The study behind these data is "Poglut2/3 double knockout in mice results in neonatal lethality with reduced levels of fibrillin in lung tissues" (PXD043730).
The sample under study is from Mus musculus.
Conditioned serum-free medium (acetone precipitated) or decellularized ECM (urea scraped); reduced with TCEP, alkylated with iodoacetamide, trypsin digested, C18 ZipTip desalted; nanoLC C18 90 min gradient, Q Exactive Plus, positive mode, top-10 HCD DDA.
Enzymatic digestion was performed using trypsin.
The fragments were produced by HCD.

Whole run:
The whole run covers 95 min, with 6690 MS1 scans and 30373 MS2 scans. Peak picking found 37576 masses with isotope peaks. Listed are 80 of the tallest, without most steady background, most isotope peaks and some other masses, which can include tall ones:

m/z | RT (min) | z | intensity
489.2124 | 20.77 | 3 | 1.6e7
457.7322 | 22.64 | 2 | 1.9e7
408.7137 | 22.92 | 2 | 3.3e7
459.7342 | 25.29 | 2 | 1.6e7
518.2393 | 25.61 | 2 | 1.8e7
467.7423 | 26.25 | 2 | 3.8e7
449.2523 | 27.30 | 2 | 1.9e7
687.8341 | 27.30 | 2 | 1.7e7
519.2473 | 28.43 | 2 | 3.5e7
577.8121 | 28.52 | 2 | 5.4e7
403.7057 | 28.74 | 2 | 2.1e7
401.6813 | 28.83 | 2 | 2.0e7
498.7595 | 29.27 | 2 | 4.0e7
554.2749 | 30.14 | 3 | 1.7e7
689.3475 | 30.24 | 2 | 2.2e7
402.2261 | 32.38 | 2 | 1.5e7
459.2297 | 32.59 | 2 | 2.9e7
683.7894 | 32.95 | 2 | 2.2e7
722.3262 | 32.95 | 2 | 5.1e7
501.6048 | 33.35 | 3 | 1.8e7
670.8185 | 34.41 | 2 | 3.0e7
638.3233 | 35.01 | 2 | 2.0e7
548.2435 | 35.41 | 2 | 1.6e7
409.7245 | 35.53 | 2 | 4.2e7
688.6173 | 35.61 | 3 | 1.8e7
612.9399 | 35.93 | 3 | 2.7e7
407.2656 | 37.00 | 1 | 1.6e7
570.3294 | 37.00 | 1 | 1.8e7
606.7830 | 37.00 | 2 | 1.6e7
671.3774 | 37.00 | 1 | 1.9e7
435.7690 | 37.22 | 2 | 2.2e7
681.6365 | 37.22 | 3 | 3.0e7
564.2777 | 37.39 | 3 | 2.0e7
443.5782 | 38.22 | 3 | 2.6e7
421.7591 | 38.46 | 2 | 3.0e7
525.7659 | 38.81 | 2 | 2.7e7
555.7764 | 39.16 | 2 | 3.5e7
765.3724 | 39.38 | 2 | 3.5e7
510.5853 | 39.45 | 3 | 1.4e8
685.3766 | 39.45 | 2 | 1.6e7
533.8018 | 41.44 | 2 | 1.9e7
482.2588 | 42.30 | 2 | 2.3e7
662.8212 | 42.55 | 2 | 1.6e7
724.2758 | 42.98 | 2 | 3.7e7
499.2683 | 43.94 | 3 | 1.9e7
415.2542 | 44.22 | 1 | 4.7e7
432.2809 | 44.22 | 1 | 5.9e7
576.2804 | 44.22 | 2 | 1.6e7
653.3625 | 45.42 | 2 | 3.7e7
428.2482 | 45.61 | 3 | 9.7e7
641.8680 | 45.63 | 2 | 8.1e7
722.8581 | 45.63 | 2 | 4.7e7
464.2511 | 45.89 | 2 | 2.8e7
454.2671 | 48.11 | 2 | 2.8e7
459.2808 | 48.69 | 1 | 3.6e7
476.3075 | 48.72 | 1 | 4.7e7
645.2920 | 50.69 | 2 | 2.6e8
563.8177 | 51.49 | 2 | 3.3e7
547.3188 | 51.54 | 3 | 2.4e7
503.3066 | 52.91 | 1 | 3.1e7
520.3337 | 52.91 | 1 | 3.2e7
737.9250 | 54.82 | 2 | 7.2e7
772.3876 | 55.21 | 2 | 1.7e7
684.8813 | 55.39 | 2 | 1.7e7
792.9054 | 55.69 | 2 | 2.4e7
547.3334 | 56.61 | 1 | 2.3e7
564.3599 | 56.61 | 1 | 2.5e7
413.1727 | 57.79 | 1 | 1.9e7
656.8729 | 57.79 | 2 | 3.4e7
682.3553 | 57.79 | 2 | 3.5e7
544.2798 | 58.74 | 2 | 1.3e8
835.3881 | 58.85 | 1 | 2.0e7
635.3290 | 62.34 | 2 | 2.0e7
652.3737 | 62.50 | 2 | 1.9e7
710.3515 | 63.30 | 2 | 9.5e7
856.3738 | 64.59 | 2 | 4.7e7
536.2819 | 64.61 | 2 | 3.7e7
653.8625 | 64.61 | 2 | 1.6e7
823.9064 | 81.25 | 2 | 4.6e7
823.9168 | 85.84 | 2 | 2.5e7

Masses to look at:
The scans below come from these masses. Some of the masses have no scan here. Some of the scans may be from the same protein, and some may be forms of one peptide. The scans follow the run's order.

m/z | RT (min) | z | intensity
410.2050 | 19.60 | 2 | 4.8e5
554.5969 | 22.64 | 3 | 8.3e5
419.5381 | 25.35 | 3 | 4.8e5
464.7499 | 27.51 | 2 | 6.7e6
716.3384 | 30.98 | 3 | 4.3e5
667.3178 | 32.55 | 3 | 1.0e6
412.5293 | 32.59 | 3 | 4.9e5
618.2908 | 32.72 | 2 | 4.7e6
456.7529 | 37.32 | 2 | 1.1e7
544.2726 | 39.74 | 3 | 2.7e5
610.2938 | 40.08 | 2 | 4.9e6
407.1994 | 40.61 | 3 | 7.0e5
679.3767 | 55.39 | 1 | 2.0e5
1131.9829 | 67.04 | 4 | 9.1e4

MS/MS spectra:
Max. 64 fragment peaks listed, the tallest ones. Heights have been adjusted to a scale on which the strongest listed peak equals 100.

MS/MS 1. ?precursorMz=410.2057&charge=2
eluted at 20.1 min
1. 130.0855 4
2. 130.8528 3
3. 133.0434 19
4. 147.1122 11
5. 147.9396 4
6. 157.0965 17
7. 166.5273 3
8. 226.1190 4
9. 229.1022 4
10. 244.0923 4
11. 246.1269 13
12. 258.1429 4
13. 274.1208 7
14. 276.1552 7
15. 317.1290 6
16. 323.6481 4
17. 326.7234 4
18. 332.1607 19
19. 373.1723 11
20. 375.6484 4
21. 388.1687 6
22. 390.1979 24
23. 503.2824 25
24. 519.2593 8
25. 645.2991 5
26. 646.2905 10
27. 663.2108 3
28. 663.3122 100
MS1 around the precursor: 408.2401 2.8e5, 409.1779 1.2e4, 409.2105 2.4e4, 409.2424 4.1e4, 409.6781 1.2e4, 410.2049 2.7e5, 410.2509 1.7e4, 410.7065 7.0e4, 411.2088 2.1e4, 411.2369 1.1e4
Sequence: GVC[+57.0215]LNEK
Confidence: 0.99
Next best: nothing close
Labelled peaks:
y1-NH3	130.0855
C(cam) immonium	133.0434
y1	147.1122
b2	157.0965
NE internal	244.0923
C[+57.0215]L-CO internal	246.1269
y2-H2O	258.1429
C[+57.0215]L internal	274.1208
y2	276.1552
b3	317.1290
y5-NH3++	323.6481
y5++	332.1607
y3-NH3	373.1723
y3	390.1979
y4	503.2824
y5-H2O	645.2991
y5-NH3	646.2905
y5	663.3122

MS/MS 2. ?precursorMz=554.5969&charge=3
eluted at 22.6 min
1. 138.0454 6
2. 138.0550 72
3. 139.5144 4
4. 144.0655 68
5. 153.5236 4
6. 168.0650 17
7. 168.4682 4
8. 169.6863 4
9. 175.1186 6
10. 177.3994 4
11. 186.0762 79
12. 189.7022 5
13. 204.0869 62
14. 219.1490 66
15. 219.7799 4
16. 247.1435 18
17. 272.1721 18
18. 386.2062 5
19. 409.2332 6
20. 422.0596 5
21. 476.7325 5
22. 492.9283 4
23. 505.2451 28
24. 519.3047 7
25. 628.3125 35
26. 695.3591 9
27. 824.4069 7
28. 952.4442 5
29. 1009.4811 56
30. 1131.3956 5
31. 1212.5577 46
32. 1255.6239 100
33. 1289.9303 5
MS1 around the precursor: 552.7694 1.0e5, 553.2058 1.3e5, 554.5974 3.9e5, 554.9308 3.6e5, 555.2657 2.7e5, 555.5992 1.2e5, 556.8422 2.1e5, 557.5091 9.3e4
Sequence: FVGGAENT[+406.1587]AHPR
Confidence: 0.90
Next best: nothing close
Labelled peaks:
ox HexNAc fragment	138.0550
ox HexNAc fragment	144.0655
ox HexNAc-2H2O	168.0650
y1	175.1186
ox HexNAc-H2O	186.0762
ox HexNAc	204.0869
a2	219.1490
b2	247.1435
y2	272.1721
y3	409.2332
y9++	476.7325
y10++	505.2451
Y0++	628.3125
y6	695.3591
y7	824.4069
y10	1009.4811
Y0	1255.6239

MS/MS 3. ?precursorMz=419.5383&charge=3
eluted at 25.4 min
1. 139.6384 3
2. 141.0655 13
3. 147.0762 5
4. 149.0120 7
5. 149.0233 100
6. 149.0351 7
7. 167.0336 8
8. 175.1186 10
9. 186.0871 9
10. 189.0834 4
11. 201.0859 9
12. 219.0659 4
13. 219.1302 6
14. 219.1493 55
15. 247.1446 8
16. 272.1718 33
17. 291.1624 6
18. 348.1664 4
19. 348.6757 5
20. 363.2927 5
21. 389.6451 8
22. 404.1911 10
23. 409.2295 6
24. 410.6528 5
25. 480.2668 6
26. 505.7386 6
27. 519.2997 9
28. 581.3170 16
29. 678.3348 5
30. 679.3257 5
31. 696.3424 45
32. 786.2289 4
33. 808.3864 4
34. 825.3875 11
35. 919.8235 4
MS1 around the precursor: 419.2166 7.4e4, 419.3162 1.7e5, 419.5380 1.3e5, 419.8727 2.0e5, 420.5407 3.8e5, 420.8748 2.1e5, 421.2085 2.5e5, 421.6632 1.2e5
Sequence: FVGGAEN[+0.9840]TAHPR
Confidence: 0.99
Next best: nothing close
Labelled peaks:
y1	175.1186
GGA internal	186.0871
AE internal	201.0859
a2	219.1493
b2	247.1446
y2	272.1718
y5++	291.1624
y6++	348.6757
y7-H2O++	404.1911
y3	409.2295
y4	480.2668
y10++	505.7386
y5	581.3170
y6-H2O	678.3348
y6-NH3	679.3257
y6	696.3424
y7	825.3875

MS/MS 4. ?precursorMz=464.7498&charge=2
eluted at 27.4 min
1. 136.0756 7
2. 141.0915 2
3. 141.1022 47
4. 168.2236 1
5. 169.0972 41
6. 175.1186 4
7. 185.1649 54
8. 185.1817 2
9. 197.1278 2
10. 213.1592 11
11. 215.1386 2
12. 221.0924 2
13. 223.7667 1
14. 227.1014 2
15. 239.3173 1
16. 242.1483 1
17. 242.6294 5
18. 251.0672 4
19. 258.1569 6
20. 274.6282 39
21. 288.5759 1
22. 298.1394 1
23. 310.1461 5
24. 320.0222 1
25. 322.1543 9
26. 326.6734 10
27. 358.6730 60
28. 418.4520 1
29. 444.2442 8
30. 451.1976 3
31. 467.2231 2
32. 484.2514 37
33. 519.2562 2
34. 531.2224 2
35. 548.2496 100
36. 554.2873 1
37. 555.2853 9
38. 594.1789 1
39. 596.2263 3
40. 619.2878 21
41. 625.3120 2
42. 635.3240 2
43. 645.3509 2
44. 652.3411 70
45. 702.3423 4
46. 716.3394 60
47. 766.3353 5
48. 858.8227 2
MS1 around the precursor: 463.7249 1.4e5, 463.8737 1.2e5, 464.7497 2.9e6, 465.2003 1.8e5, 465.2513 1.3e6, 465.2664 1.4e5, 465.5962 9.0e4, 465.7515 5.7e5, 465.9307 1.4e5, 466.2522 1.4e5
Sequence: VIPAPEM[+15.9949]R
Confidence: 0.99
Next best: nothing close
Labelled peaks:
PA-CO internal	141.1022
PA internal	169.0972
y1	175.1186
a2	185.1649
b2	213.1592
PE internal	227.1014
y4-CH4SO++	242.6294
y2-CH4SO	258.1569
y4++	274.6282
APE internal	298.1394
y5++	310.1461
y2	322.1543
y6-CH4SO++	326.6734
y6++	358.6730
y3	451.1976
y4-CH4SO	484.2514
y4-NH3	531.2224
y4	548.2496
y5-CH4SO	555.2853
y5	619.2878
y6-CH4SO	652.3411
y6	716.3394

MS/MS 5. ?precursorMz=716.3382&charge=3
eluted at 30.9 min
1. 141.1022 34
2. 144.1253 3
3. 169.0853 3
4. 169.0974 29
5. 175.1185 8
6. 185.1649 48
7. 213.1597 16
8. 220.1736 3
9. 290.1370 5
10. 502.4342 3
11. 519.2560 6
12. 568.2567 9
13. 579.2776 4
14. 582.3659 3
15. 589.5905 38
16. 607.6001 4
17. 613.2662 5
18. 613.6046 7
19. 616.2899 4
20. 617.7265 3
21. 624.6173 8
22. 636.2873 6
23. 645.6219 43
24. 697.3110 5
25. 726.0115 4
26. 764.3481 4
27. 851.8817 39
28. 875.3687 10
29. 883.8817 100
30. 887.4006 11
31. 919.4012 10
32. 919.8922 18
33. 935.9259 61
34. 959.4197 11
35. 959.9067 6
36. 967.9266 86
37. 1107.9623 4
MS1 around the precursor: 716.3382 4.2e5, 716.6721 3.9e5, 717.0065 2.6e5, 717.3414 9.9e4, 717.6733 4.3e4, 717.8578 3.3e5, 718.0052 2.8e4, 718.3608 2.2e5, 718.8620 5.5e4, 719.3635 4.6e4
Sequence: VIPAPEM[+15.9949]RQESEQGPC[+47.9847]RR
Confidence: 0.30
Next best: VIPAP[+15.9949]EMRQESEQGPC[+47.9847]RR (0.10)
These differ only in where the modification sits.
Labelled peaks, taking the likeliest candidate:
PA-CO internal	141.1022
PA internal	169.0974
y1	175.1185
a2	185.1649
b2	213.1597
y4++	290.1370
y15+++	613.2662
y15+++ isotope	613.6046
y5	636.2873
y16+++	645.6219
y11++	697.3110
y6	764.3481
y14-CH4SO++	851.8817
y14++	883.8817
y15-CH4SO++	887.4006
y15++	919.4012
y16-CH4SO++	935.9259
y16-NH3++	959.4197
y16++	967.9266

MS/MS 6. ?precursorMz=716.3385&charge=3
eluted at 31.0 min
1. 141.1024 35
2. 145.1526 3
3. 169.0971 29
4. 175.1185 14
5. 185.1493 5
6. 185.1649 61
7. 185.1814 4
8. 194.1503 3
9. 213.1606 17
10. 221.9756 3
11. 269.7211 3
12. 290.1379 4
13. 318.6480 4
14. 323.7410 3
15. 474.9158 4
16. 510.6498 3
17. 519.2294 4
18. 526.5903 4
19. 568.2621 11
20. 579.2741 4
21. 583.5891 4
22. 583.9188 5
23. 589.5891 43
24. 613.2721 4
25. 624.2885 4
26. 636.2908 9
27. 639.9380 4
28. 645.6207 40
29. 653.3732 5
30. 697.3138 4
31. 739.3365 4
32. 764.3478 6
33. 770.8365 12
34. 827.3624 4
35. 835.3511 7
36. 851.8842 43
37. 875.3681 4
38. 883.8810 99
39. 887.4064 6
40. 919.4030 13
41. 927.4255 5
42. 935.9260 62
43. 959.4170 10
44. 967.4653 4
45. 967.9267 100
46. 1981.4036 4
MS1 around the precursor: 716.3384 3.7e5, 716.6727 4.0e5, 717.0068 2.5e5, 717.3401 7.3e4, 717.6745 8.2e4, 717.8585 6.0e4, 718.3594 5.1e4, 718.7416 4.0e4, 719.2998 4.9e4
Against scan 4, the neutral mass is about 1218.51 Da heavier. The peaks in common include scan 4's b2 and y1. Shifted by that mass, divided by the ion's charge: scan 4's y4++ to 883.8810 (y14++ here), y5++ to 919.4030 (y15++ here), y6++ to 967.9267 (y16++ here).
Sequence: VIPAPEM[+15.9949]RQESEQGPC[+47.9847]RR
Confidence: 0.85
Next best: nothing close
Labelled peaks:
PA-CO internal	141.1024
PA internal	169.0971
y1	175.1185
a2	185.1649
b2	213.1606
y4++	290.1379
y5++	318.6480
y4	579.2741
y15+++	613.2721
y5	636.2908
y16+++	645.6207
y11++	697.3138
y6	764.3478
y12++	770.8365
y13++	835.3511
y14-CH4SO++	851.8842
y7-H2O	875.3681
y14++	883.8810
y15-CH4SO++	887.4064
y15++	919.4030
y16-CH4SO++	935.9260
y16-NH3++	959.4170
y16++	967.9267

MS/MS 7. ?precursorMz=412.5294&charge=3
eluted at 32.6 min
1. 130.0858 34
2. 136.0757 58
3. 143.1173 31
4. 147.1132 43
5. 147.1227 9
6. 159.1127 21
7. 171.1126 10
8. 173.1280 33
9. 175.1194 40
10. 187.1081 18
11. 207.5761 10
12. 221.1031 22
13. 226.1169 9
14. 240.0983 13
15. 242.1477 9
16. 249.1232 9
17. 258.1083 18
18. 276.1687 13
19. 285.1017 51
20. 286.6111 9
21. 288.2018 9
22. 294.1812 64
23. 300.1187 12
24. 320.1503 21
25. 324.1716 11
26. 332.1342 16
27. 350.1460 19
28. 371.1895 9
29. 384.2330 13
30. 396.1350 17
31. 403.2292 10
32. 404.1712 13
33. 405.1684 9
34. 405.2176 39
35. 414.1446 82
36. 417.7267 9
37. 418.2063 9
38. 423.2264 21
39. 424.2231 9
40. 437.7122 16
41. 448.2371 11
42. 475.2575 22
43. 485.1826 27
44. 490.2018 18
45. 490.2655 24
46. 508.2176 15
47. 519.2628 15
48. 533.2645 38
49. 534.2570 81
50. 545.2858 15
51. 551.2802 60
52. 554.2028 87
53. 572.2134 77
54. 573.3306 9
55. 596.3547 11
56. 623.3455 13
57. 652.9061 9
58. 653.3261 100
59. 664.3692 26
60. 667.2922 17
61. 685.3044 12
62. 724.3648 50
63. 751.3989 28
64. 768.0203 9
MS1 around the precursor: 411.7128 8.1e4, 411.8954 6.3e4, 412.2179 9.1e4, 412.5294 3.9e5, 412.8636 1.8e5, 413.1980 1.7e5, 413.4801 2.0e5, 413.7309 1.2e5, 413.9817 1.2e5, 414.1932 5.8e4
Sequence: HM[+15.9949]EASLQEFK
Confidence: 0.98
Next best: nothing close
Labelled peaks:
y1-NH3	130.0858
y1	147.1132
b3++	207.5761
b2-CH4SO	221.1031
QE-H2O internal	240.0983
QE internal	258.1083
y2-H2O	276.1687
b2	285.1017
b5++	286.6111
y2	294.1812
y5-NH3++	324.1716
b3-CH4SO	350.1460
b3-H2O	396.1350
y3-H2O	405.2176
b3	414.1446
y3	423.2264
b4	485.1826
b5-CH4SO	508.2176
y4-NH3	534.2570
y4	551.2802
b5-H2O	554.2028
b5	572.2134
y5	664.3692
b6-H2O	667.2922
b6	685.3044
y6	751.3989

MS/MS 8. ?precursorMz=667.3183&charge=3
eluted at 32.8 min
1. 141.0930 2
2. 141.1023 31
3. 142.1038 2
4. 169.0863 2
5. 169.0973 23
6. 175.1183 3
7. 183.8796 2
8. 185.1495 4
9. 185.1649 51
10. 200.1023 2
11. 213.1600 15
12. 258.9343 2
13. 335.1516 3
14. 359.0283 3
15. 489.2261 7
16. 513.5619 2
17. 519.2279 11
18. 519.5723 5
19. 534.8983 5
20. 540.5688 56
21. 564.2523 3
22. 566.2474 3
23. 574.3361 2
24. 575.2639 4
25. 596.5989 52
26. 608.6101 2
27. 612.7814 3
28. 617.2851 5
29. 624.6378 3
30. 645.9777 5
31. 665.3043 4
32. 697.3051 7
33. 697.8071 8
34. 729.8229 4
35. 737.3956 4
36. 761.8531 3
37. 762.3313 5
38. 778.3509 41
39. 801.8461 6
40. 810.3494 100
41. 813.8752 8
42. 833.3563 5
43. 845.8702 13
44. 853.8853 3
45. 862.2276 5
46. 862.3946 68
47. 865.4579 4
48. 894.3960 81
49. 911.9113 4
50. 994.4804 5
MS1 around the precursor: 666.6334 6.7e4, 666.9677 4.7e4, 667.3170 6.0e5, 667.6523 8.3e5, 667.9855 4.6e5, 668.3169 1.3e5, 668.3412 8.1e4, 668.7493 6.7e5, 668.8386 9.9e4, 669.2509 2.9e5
Against scan 4, this peptide measures about 1071.45 Da heavier. Shared peaks include scan 4's b2 and y1. Moved by the same mass, divided by the ion's charge: scan 4's y4++ to 810.3494 (y13++ here), y5++ to 845.8702 (y14++ here), y6++ to 894.3960 (y15++ here).
Sequence: VIPAPEM[+15.9949]RQESEQGPC[+57.0215]R
Confidence: 0.99
Next best: nothing close
Labelled peaks:
PA-CO internal	141.1023
PA-CO internal isotope	142.1038
PA internal	169.0973
y1	175.1183
a2	185.1649
b2	213.1600
y2	335.1516
y4	489.2261
y14+++	564.2523
y15+++	596.5989
y5	617.2851
y11-CH4SO++	665.3043
y11++	697.3051
y11++ isotope	697.8071
y13-CH4SO++	778.3509
y13-NH3++	801.8461
y13++	810.3494
y14-CH4SO++	813.8752
y7	833.3563
y14++	845.8702
y15-CH4SO++	862.3946
y15++	894.3960

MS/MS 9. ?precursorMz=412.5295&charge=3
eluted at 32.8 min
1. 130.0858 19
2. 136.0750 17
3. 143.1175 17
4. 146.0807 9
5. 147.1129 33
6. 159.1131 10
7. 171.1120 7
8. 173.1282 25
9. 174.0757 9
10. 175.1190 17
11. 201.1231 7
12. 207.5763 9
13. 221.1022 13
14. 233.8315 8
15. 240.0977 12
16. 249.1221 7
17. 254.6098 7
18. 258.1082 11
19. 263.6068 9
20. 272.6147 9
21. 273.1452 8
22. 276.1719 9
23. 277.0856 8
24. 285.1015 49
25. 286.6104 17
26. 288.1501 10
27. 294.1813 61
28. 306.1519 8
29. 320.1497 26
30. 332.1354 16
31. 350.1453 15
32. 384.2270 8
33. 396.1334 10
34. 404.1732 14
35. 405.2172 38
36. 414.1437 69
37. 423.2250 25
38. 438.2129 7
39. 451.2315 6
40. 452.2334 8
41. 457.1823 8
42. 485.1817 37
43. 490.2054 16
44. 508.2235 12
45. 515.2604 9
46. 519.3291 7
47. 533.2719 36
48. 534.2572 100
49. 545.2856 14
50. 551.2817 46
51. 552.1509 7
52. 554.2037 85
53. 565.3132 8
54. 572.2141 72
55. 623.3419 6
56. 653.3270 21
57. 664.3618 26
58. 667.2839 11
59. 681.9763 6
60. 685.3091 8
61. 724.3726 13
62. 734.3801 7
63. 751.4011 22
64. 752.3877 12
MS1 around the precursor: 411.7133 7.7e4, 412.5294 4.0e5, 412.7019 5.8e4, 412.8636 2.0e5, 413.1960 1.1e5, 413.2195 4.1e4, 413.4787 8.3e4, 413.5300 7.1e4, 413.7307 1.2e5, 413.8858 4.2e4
The same precursor as scan 7 and at about the same time. Shared peaks include scan 7's b5, b5++, y1, y2, y3, y4, y5 and y6.
Sequence: HM[+15.9949]EASLQEFK
Confidence: 0.98
Next best: nothing close
Labelled peaks:
y1-NH3	130.0858
y1	147.1129
SL-CO internal	173.1282
SL internal	201.1231
b3++	207.5763
b2-CH4SO	221.1022
QE-H2O internal	240.0977
QE internal	258.1082
y2-H2O	276.1719
M[+15.9949]E internal	277.0856
b2	285.1015
b5++	286.6104
y2	294.1813
b3-CH4SO	350.1453
b3-H2O	396.1334
y3-H2O	405.2172
b3	414.1437
y3	423.2250
b4	485.1817
y4-H2O	533.2719
y4-NH3	534.2572
y4	551.2817
b5-H2O	554.2037
b5	572.2141
y5	664.3618
b6-H2O	667.2839
y6-NH3	734.3801
y6	751.4011

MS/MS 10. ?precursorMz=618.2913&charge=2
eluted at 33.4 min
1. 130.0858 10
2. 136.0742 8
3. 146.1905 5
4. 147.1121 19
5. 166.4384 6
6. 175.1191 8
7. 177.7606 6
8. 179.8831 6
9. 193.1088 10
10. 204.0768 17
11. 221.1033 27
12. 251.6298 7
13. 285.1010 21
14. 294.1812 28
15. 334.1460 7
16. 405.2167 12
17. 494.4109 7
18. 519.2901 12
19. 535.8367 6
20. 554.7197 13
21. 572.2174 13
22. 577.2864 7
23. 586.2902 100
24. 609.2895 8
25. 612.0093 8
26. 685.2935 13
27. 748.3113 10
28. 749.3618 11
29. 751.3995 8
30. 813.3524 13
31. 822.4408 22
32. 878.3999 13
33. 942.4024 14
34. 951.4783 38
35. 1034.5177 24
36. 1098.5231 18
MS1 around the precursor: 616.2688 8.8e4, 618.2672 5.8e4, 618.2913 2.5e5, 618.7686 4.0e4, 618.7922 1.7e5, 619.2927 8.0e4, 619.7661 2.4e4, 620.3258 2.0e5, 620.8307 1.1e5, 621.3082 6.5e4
The same neutral mass as scan 9, in a different charge state. Recurring here: scan 9's b2, b5, y1, y2 and y6.
Sequence: HM[+15.9949]EASLQEFK
Confidence: 0.99
Next best: nothing close
Labelled peaks:
y1-NH3	130.0858
y1	147.1121
b2-CH4SO	221.1033
b2	285.1010
y2	294.1812
b6-H2O++	334.1460
y3-H2O	405.2167
b5	572.2174
p-CH4SO++	586.2902
p-H2O++	609.2895
b6	685.2935
b7-CH4SO	749.3618
y6	751.3995
b7	813.3524
y7	822.4408
b8-CH4SO	878.3999
b8	942.4024
y8	951.4783
y9-CH4SO	1034.5177
y9	1098.5231

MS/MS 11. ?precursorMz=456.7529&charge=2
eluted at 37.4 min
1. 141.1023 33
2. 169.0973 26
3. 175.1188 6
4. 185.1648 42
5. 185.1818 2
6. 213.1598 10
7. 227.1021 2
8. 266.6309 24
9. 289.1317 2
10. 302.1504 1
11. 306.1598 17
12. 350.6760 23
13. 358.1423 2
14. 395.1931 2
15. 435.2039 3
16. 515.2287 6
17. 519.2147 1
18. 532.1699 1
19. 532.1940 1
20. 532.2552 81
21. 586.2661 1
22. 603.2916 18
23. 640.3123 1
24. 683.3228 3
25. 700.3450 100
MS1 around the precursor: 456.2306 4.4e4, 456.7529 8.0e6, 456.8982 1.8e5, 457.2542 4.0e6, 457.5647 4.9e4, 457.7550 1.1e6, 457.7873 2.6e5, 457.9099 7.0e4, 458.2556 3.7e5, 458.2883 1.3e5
Against scan 4, this peptide measures about 15.99 Da lighter. Shared peaks include that scan's b2 and y1. Moved by the same mass, divided by the ion's charge: that scan's y2 to 306.1598, y3 to 435.2039, y4 to 532.2552, y4++ to 266.6309, y5 to 603.2916.
Sequence: VIPAPEMR
Confidence: 0.99
Next best: nothing close
Labelled peaks:
PA-CO internal	141.1023
PA internal	169.0973
y1	175.1188
a2	185.1648
b2	213.1598
PE internal	227.1021
y4++	266.6309
y2-NH3	289.1317
y5++	302.1504
y2	306.1598
y6++	350.6760
PEM internal	358.1423
PAPE internal	395.1931
y3	435.2039
y4-NH3	515.2287
y4	532.2552
y5-NH3	586.2661
y5	603.2916
y6-NH3	683.3228
y6	700.3450

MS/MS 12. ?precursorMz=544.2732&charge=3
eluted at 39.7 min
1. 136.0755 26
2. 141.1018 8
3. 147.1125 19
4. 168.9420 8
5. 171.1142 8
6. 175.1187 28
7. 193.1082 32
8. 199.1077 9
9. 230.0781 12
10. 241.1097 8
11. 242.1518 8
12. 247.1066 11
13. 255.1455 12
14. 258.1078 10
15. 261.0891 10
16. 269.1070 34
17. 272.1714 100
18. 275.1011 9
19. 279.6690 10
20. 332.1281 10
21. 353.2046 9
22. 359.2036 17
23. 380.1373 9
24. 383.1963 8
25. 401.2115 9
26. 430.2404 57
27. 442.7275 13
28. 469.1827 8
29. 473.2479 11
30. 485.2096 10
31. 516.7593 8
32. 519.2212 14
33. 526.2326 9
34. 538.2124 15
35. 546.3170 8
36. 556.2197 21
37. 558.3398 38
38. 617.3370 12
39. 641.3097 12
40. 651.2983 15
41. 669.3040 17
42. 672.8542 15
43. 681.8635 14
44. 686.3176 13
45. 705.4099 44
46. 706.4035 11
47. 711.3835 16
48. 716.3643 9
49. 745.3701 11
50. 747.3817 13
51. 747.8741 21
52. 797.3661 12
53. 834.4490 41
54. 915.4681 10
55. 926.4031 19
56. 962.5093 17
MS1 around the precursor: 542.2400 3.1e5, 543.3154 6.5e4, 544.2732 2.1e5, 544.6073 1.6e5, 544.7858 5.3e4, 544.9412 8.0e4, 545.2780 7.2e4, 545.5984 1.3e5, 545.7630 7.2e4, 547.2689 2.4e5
Sequence: HMEASLQEFKASPR
Confidence: 0.99
Next best: nothing close
Labelled peaks:
y1	175.1187
a2	241.1097
LQ internal	242.1518
y2-NH3	255.1455
QE internal	258.1078
ME internal	261.0891
b2	269.1070
y2	272.1714
y5++	279.6690
MEA internal	332.1281
y6++	353.2046
y3	359.2036
b3-H2O	380.1373
y4	430.2404
b4	469.1827
y8-NH3++	473.2479
b5-H2O	538.2124
b5	556.2197
y5	558.3398
y11++	617.3370
a6	641.3097
b6-H2O	651.2983
b6	669.3040
y12-H2O++	672.8542
y12++	681.8635
y6	705.4099
y13++	747.3817
b7	797.3661
y7	834.4490
b8	926.4031
y8	962.5093

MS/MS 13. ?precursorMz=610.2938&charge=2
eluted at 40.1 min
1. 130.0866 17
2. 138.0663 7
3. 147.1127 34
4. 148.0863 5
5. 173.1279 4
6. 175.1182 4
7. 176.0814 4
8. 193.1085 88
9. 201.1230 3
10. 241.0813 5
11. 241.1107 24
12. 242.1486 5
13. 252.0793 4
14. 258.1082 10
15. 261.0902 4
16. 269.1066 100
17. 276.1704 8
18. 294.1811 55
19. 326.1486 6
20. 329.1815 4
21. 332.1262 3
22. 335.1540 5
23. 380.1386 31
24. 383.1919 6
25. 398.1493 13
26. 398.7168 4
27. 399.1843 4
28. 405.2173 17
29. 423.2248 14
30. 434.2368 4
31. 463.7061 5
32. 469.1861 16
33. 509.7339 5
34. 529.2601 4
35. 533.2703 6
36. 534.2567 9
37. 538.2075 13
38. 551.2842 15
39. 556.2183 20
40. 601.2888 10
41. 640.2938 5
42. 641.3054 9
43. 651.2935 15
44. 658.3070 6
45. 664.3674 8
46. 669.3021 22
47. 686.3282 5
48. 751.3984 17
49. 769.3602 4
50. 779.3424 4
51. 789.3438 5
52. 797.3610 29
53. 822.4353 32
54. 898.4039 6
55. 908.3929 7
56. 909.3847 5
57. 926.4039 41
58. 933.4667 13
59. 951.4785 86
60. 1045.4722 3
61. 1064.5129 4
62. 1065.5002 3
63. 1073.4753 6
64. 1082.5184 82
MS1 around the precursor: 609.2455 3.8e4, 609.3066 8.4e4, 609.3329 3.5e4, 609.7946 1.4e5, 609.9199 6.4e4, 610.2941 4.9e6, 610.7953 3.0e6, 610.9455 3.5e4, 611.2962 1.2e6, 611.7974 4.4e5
Relative to scan 7, the neutral mass is about 15.99 Da lighter. Recurring here: that scan's y1, y2, y3, y4, y5 and y6. Shifted by that mass: that scan's b2 to 269.1066, b3 to 398.1493, b4 to 469.1861, b5 to 556.2183, b6 to 669.3021.
Sequence: HMEASLQEFK
Confidence: 0.99
Next best: nothing close
Labelled peaks:
y1-NH3	130.0866
y1	147.1127
SL-CO internal	173.1279
SL internal	201.1230
a2	241.1107
LQ internal	242.1486
QE internal	258.1082
ME internal	261.0902
b2	269.1066
y2-H2O	276.1704
y2	294.1811
b6-H2O++	326.1486
SLQ internal	329.1815
MEA internal	332.1262
b6++	335.1540
b3-H2O	380.1386
b3	398.1493
b7++	399.1843
y3-H2O	405.2173
y3	423.2248
b8++	463.7061
b4	469.1861
y4-H2O	533.2703
y4-NH3	534.2567
b5-H2O	538.2075
y4	551.2842
b5	556.2183
p-H2O++	601.2888
a6	641.3054
b6-H2O	651.2935
y5	664.3674
b6	669.3021
y6	751.3984
b7	797.3610
y7	822.4353
a8	898.4039
b8-H2O	908.3929
b8-NH3	909.3847
b8	926.4039
y8-H2O	933.4667
y8	951.4785
a9	1045.4722
y9-H2O	1064.5129
y9-NH3	1065.5002
b9	1073.4753
y9	1082.5184

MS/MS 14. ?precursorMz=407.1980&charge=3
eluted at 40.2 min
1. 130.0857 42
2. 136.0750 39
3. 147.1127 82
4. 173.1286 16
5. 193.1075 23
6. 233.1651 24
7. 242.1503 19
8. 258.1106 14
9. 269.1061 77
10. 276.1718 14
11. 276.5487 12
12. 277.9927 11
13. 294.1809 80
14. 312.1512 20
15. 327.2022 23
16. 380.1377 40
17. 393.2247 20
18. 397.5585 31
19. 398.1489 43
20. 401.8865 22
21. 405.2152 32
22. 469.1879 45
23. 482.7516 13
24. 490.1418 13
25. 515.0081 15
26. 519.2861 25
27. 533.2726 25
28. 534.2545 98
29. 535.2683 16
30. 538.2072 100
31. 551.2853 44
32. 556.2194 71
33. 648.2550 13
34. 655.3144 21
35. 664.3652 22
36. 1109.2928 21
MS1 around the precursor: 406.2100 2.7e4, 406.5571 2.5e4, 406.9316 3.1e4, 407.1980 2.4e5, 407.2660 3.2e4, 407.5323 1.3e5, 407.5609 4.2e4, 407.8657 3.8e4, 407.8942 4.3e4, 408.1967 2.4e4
Same neutral mass as scan 13, at another charge and at about the same time. The peaks in common include scan 13's b2, b3, b4, b5, y1, y2, y4 and y5.
Sequence: HMEASLQEFK
Confidence: 0.99
Next best: nothing close
Labelled peaks:
y1-NH3	130.0857
y1	147.1127
LQ internal	242.1503
QE internal	258.1106
b2	269.1061
y2-H2O	276.1718
y2	294.1809
b3-H2O	380.1377
b3	398.1489
y3-H2O	405.2152
b4	469.1879
y4-H2O	533.2726
y4-NH3	534.2545
b5-H2O	538.2072
y4	551.2853
b5	556.2194
y5	664.3652

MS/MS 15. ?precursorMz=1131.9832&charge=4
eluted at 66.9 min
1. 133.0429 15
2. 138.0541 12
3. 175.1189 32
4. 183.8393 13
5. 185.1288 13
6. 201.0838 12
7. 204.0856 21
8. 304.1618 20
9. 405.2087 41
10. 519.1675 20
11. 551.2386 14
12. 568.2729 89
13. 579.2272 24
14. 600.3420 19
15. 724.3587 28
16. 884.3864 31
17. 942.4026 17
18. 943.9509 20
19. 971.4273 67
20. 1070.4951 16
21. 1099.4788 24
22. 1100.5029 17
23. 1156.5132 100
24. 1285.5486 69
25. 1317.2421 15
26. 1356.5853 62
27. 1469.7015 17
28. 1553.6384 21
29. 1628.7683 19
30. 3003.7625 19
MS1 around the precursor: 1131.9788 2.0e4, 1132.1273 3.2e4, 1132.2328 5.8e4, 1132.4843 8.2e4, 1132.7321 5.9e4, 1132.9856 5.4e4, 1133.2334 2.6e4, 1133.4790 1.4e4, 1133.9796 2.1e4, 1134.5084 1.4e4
Sequence: ALSM[+15.9949]C[+57.0215]PPSPLGC[+57.0215]ELVKEPGC[+57.0215]GC[+57.0215]C[+57.0215]M[+15.9949]TC[+57.0215]ALAEGQSC[+57.0215]GVYTER
Confidence: 0.90
Next best: nothing close
Labelled peaks:
C(cam) immonium	133.0429
y1	175.1189
b2	185.1288
y2	304.1618
y3	405.2087
y4	568.2729
b5	579.2272
y6	724.3587
y7	884.3864
y8	971.4273
b10	1070.4951
y9	1099.4788
b20++	1100.5029
y10	1156.5132
y11	1285.5486
y12	1356.5853

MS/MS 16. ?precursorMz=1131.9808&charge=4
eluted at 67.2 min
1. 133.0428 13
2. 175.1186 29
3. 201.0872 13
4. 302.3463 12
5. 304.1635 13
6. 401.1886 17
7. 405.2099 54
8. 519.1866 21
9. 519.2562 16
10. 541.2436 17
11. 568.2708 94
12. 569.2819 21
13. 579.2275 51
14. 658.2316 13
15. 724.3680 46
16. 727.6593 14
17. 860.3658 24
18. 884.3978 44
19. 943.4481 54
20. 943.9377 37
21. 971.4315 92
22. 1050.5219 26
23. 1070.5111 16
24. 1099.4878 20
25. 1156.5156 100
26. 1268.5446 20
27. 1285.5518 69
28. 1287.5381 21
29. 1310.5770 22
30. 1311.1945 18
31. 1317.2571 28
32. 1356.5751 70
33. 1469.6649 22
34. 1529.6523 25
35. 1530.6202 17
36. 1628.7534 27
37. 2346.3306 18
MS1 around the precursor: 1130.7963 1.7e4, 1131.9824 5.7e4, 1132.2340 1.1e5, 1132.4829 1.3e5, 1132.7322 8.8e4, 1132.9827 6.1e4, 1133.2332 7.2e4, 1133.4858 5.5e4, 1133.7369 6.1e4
Same precursor as scan 15 and at about the same time. Shared peaks include that scan's y4, y6, y7, y8, y9, y10, y11 and y12.
Sequence: ALSM[+15.9949]C[+57.0215]PPSPLGC[+57.0215]ELVKEPGC[+57.0215]GC[+57.0215]C[+57.0215]M[+15.9949]TC[+57.0215]ALAEGQSC[+57.0215]GVYTER
Confidence: 0.90
Next best: nothing close
Labelled peaks:
C(cam) immonium	133.0428
y1	175.1186
AE internal	201.0872
y2	304.1635
b4-H2O	401.1886
y3	405.2099
y9-H2O++	541.2436
y4	568.2708
b5	579.2275
y6	724.3680
b8	860.3658
y7	884.3978
b17++	943.4481
y8	971.4315
b10	1070.5111
y9	1099.4878
y10	1156.5156
y11-NH3	1268.5446
y11	1285.5518
b12	1287.5381
y12	1356.5751
y13	1469.6649
b14	1529.6523
b15	1628.7534

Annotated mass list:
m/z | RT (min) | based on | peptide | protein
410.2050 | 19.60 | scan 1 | GVC[+57.0215]LNEK | Igfbp5
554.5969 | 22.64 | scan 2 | FVGGAENT[+406.1587]AHPR | Igfbp5
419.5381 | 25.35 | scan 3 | FVGGAEN[+0.9840]TAHPR | Igfbp5
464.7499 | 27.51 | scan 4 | VIPAPEM[+15.9949]R | Igfbp5
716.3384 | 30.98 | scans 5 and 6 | VIPAPEM[+15.9949]RQESEQGPC[+47.9847]RR | Igfbp5
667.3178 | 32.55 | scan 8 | VIPAPEM[+15.9949]RQESEQGPC[+57.0215]R | Igfbp5
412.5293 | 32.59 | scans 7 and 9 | HM[+15.9949]EASLQEFK | Igfbp5
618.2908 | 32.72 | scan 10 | HM[+15.9949]EASLQEFK | Igfbp5
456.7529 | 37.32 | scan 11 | VIPAPEMR | Igfbp5
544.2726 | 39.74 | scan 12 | HMEASLQEFKASPR | Igfbp5
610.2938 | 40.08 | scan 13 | HMEASLQEFK | Igfbp5
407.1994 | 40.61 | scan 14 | HMEASLQEFK | Igfbp5
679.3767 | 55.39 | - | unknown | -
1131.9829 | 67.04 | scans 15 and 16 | ALSM[+15.9949]C[+57.0215]PPSPLGC[+57.0215]ELVKEPGC[+57.0215]GC[+57.0215]C[+57.0215]M[+15.9949]TC[+57.0215]ALAEGQSC[+57.0215]GVYTER | Igfbp5

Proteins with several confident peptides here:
- Scans 1, 2, 3, 4, 6, 7, 8, 9, 10, 11, 12, 13, 14, 15 and 16: 8 peptides of Insulin-like growth factor-binding protein 5 (Igfbp5, Q07079). These scans cover residues 33-72, 97-103 and 164-207 of its 271 residues. Scan 5 may belong here too.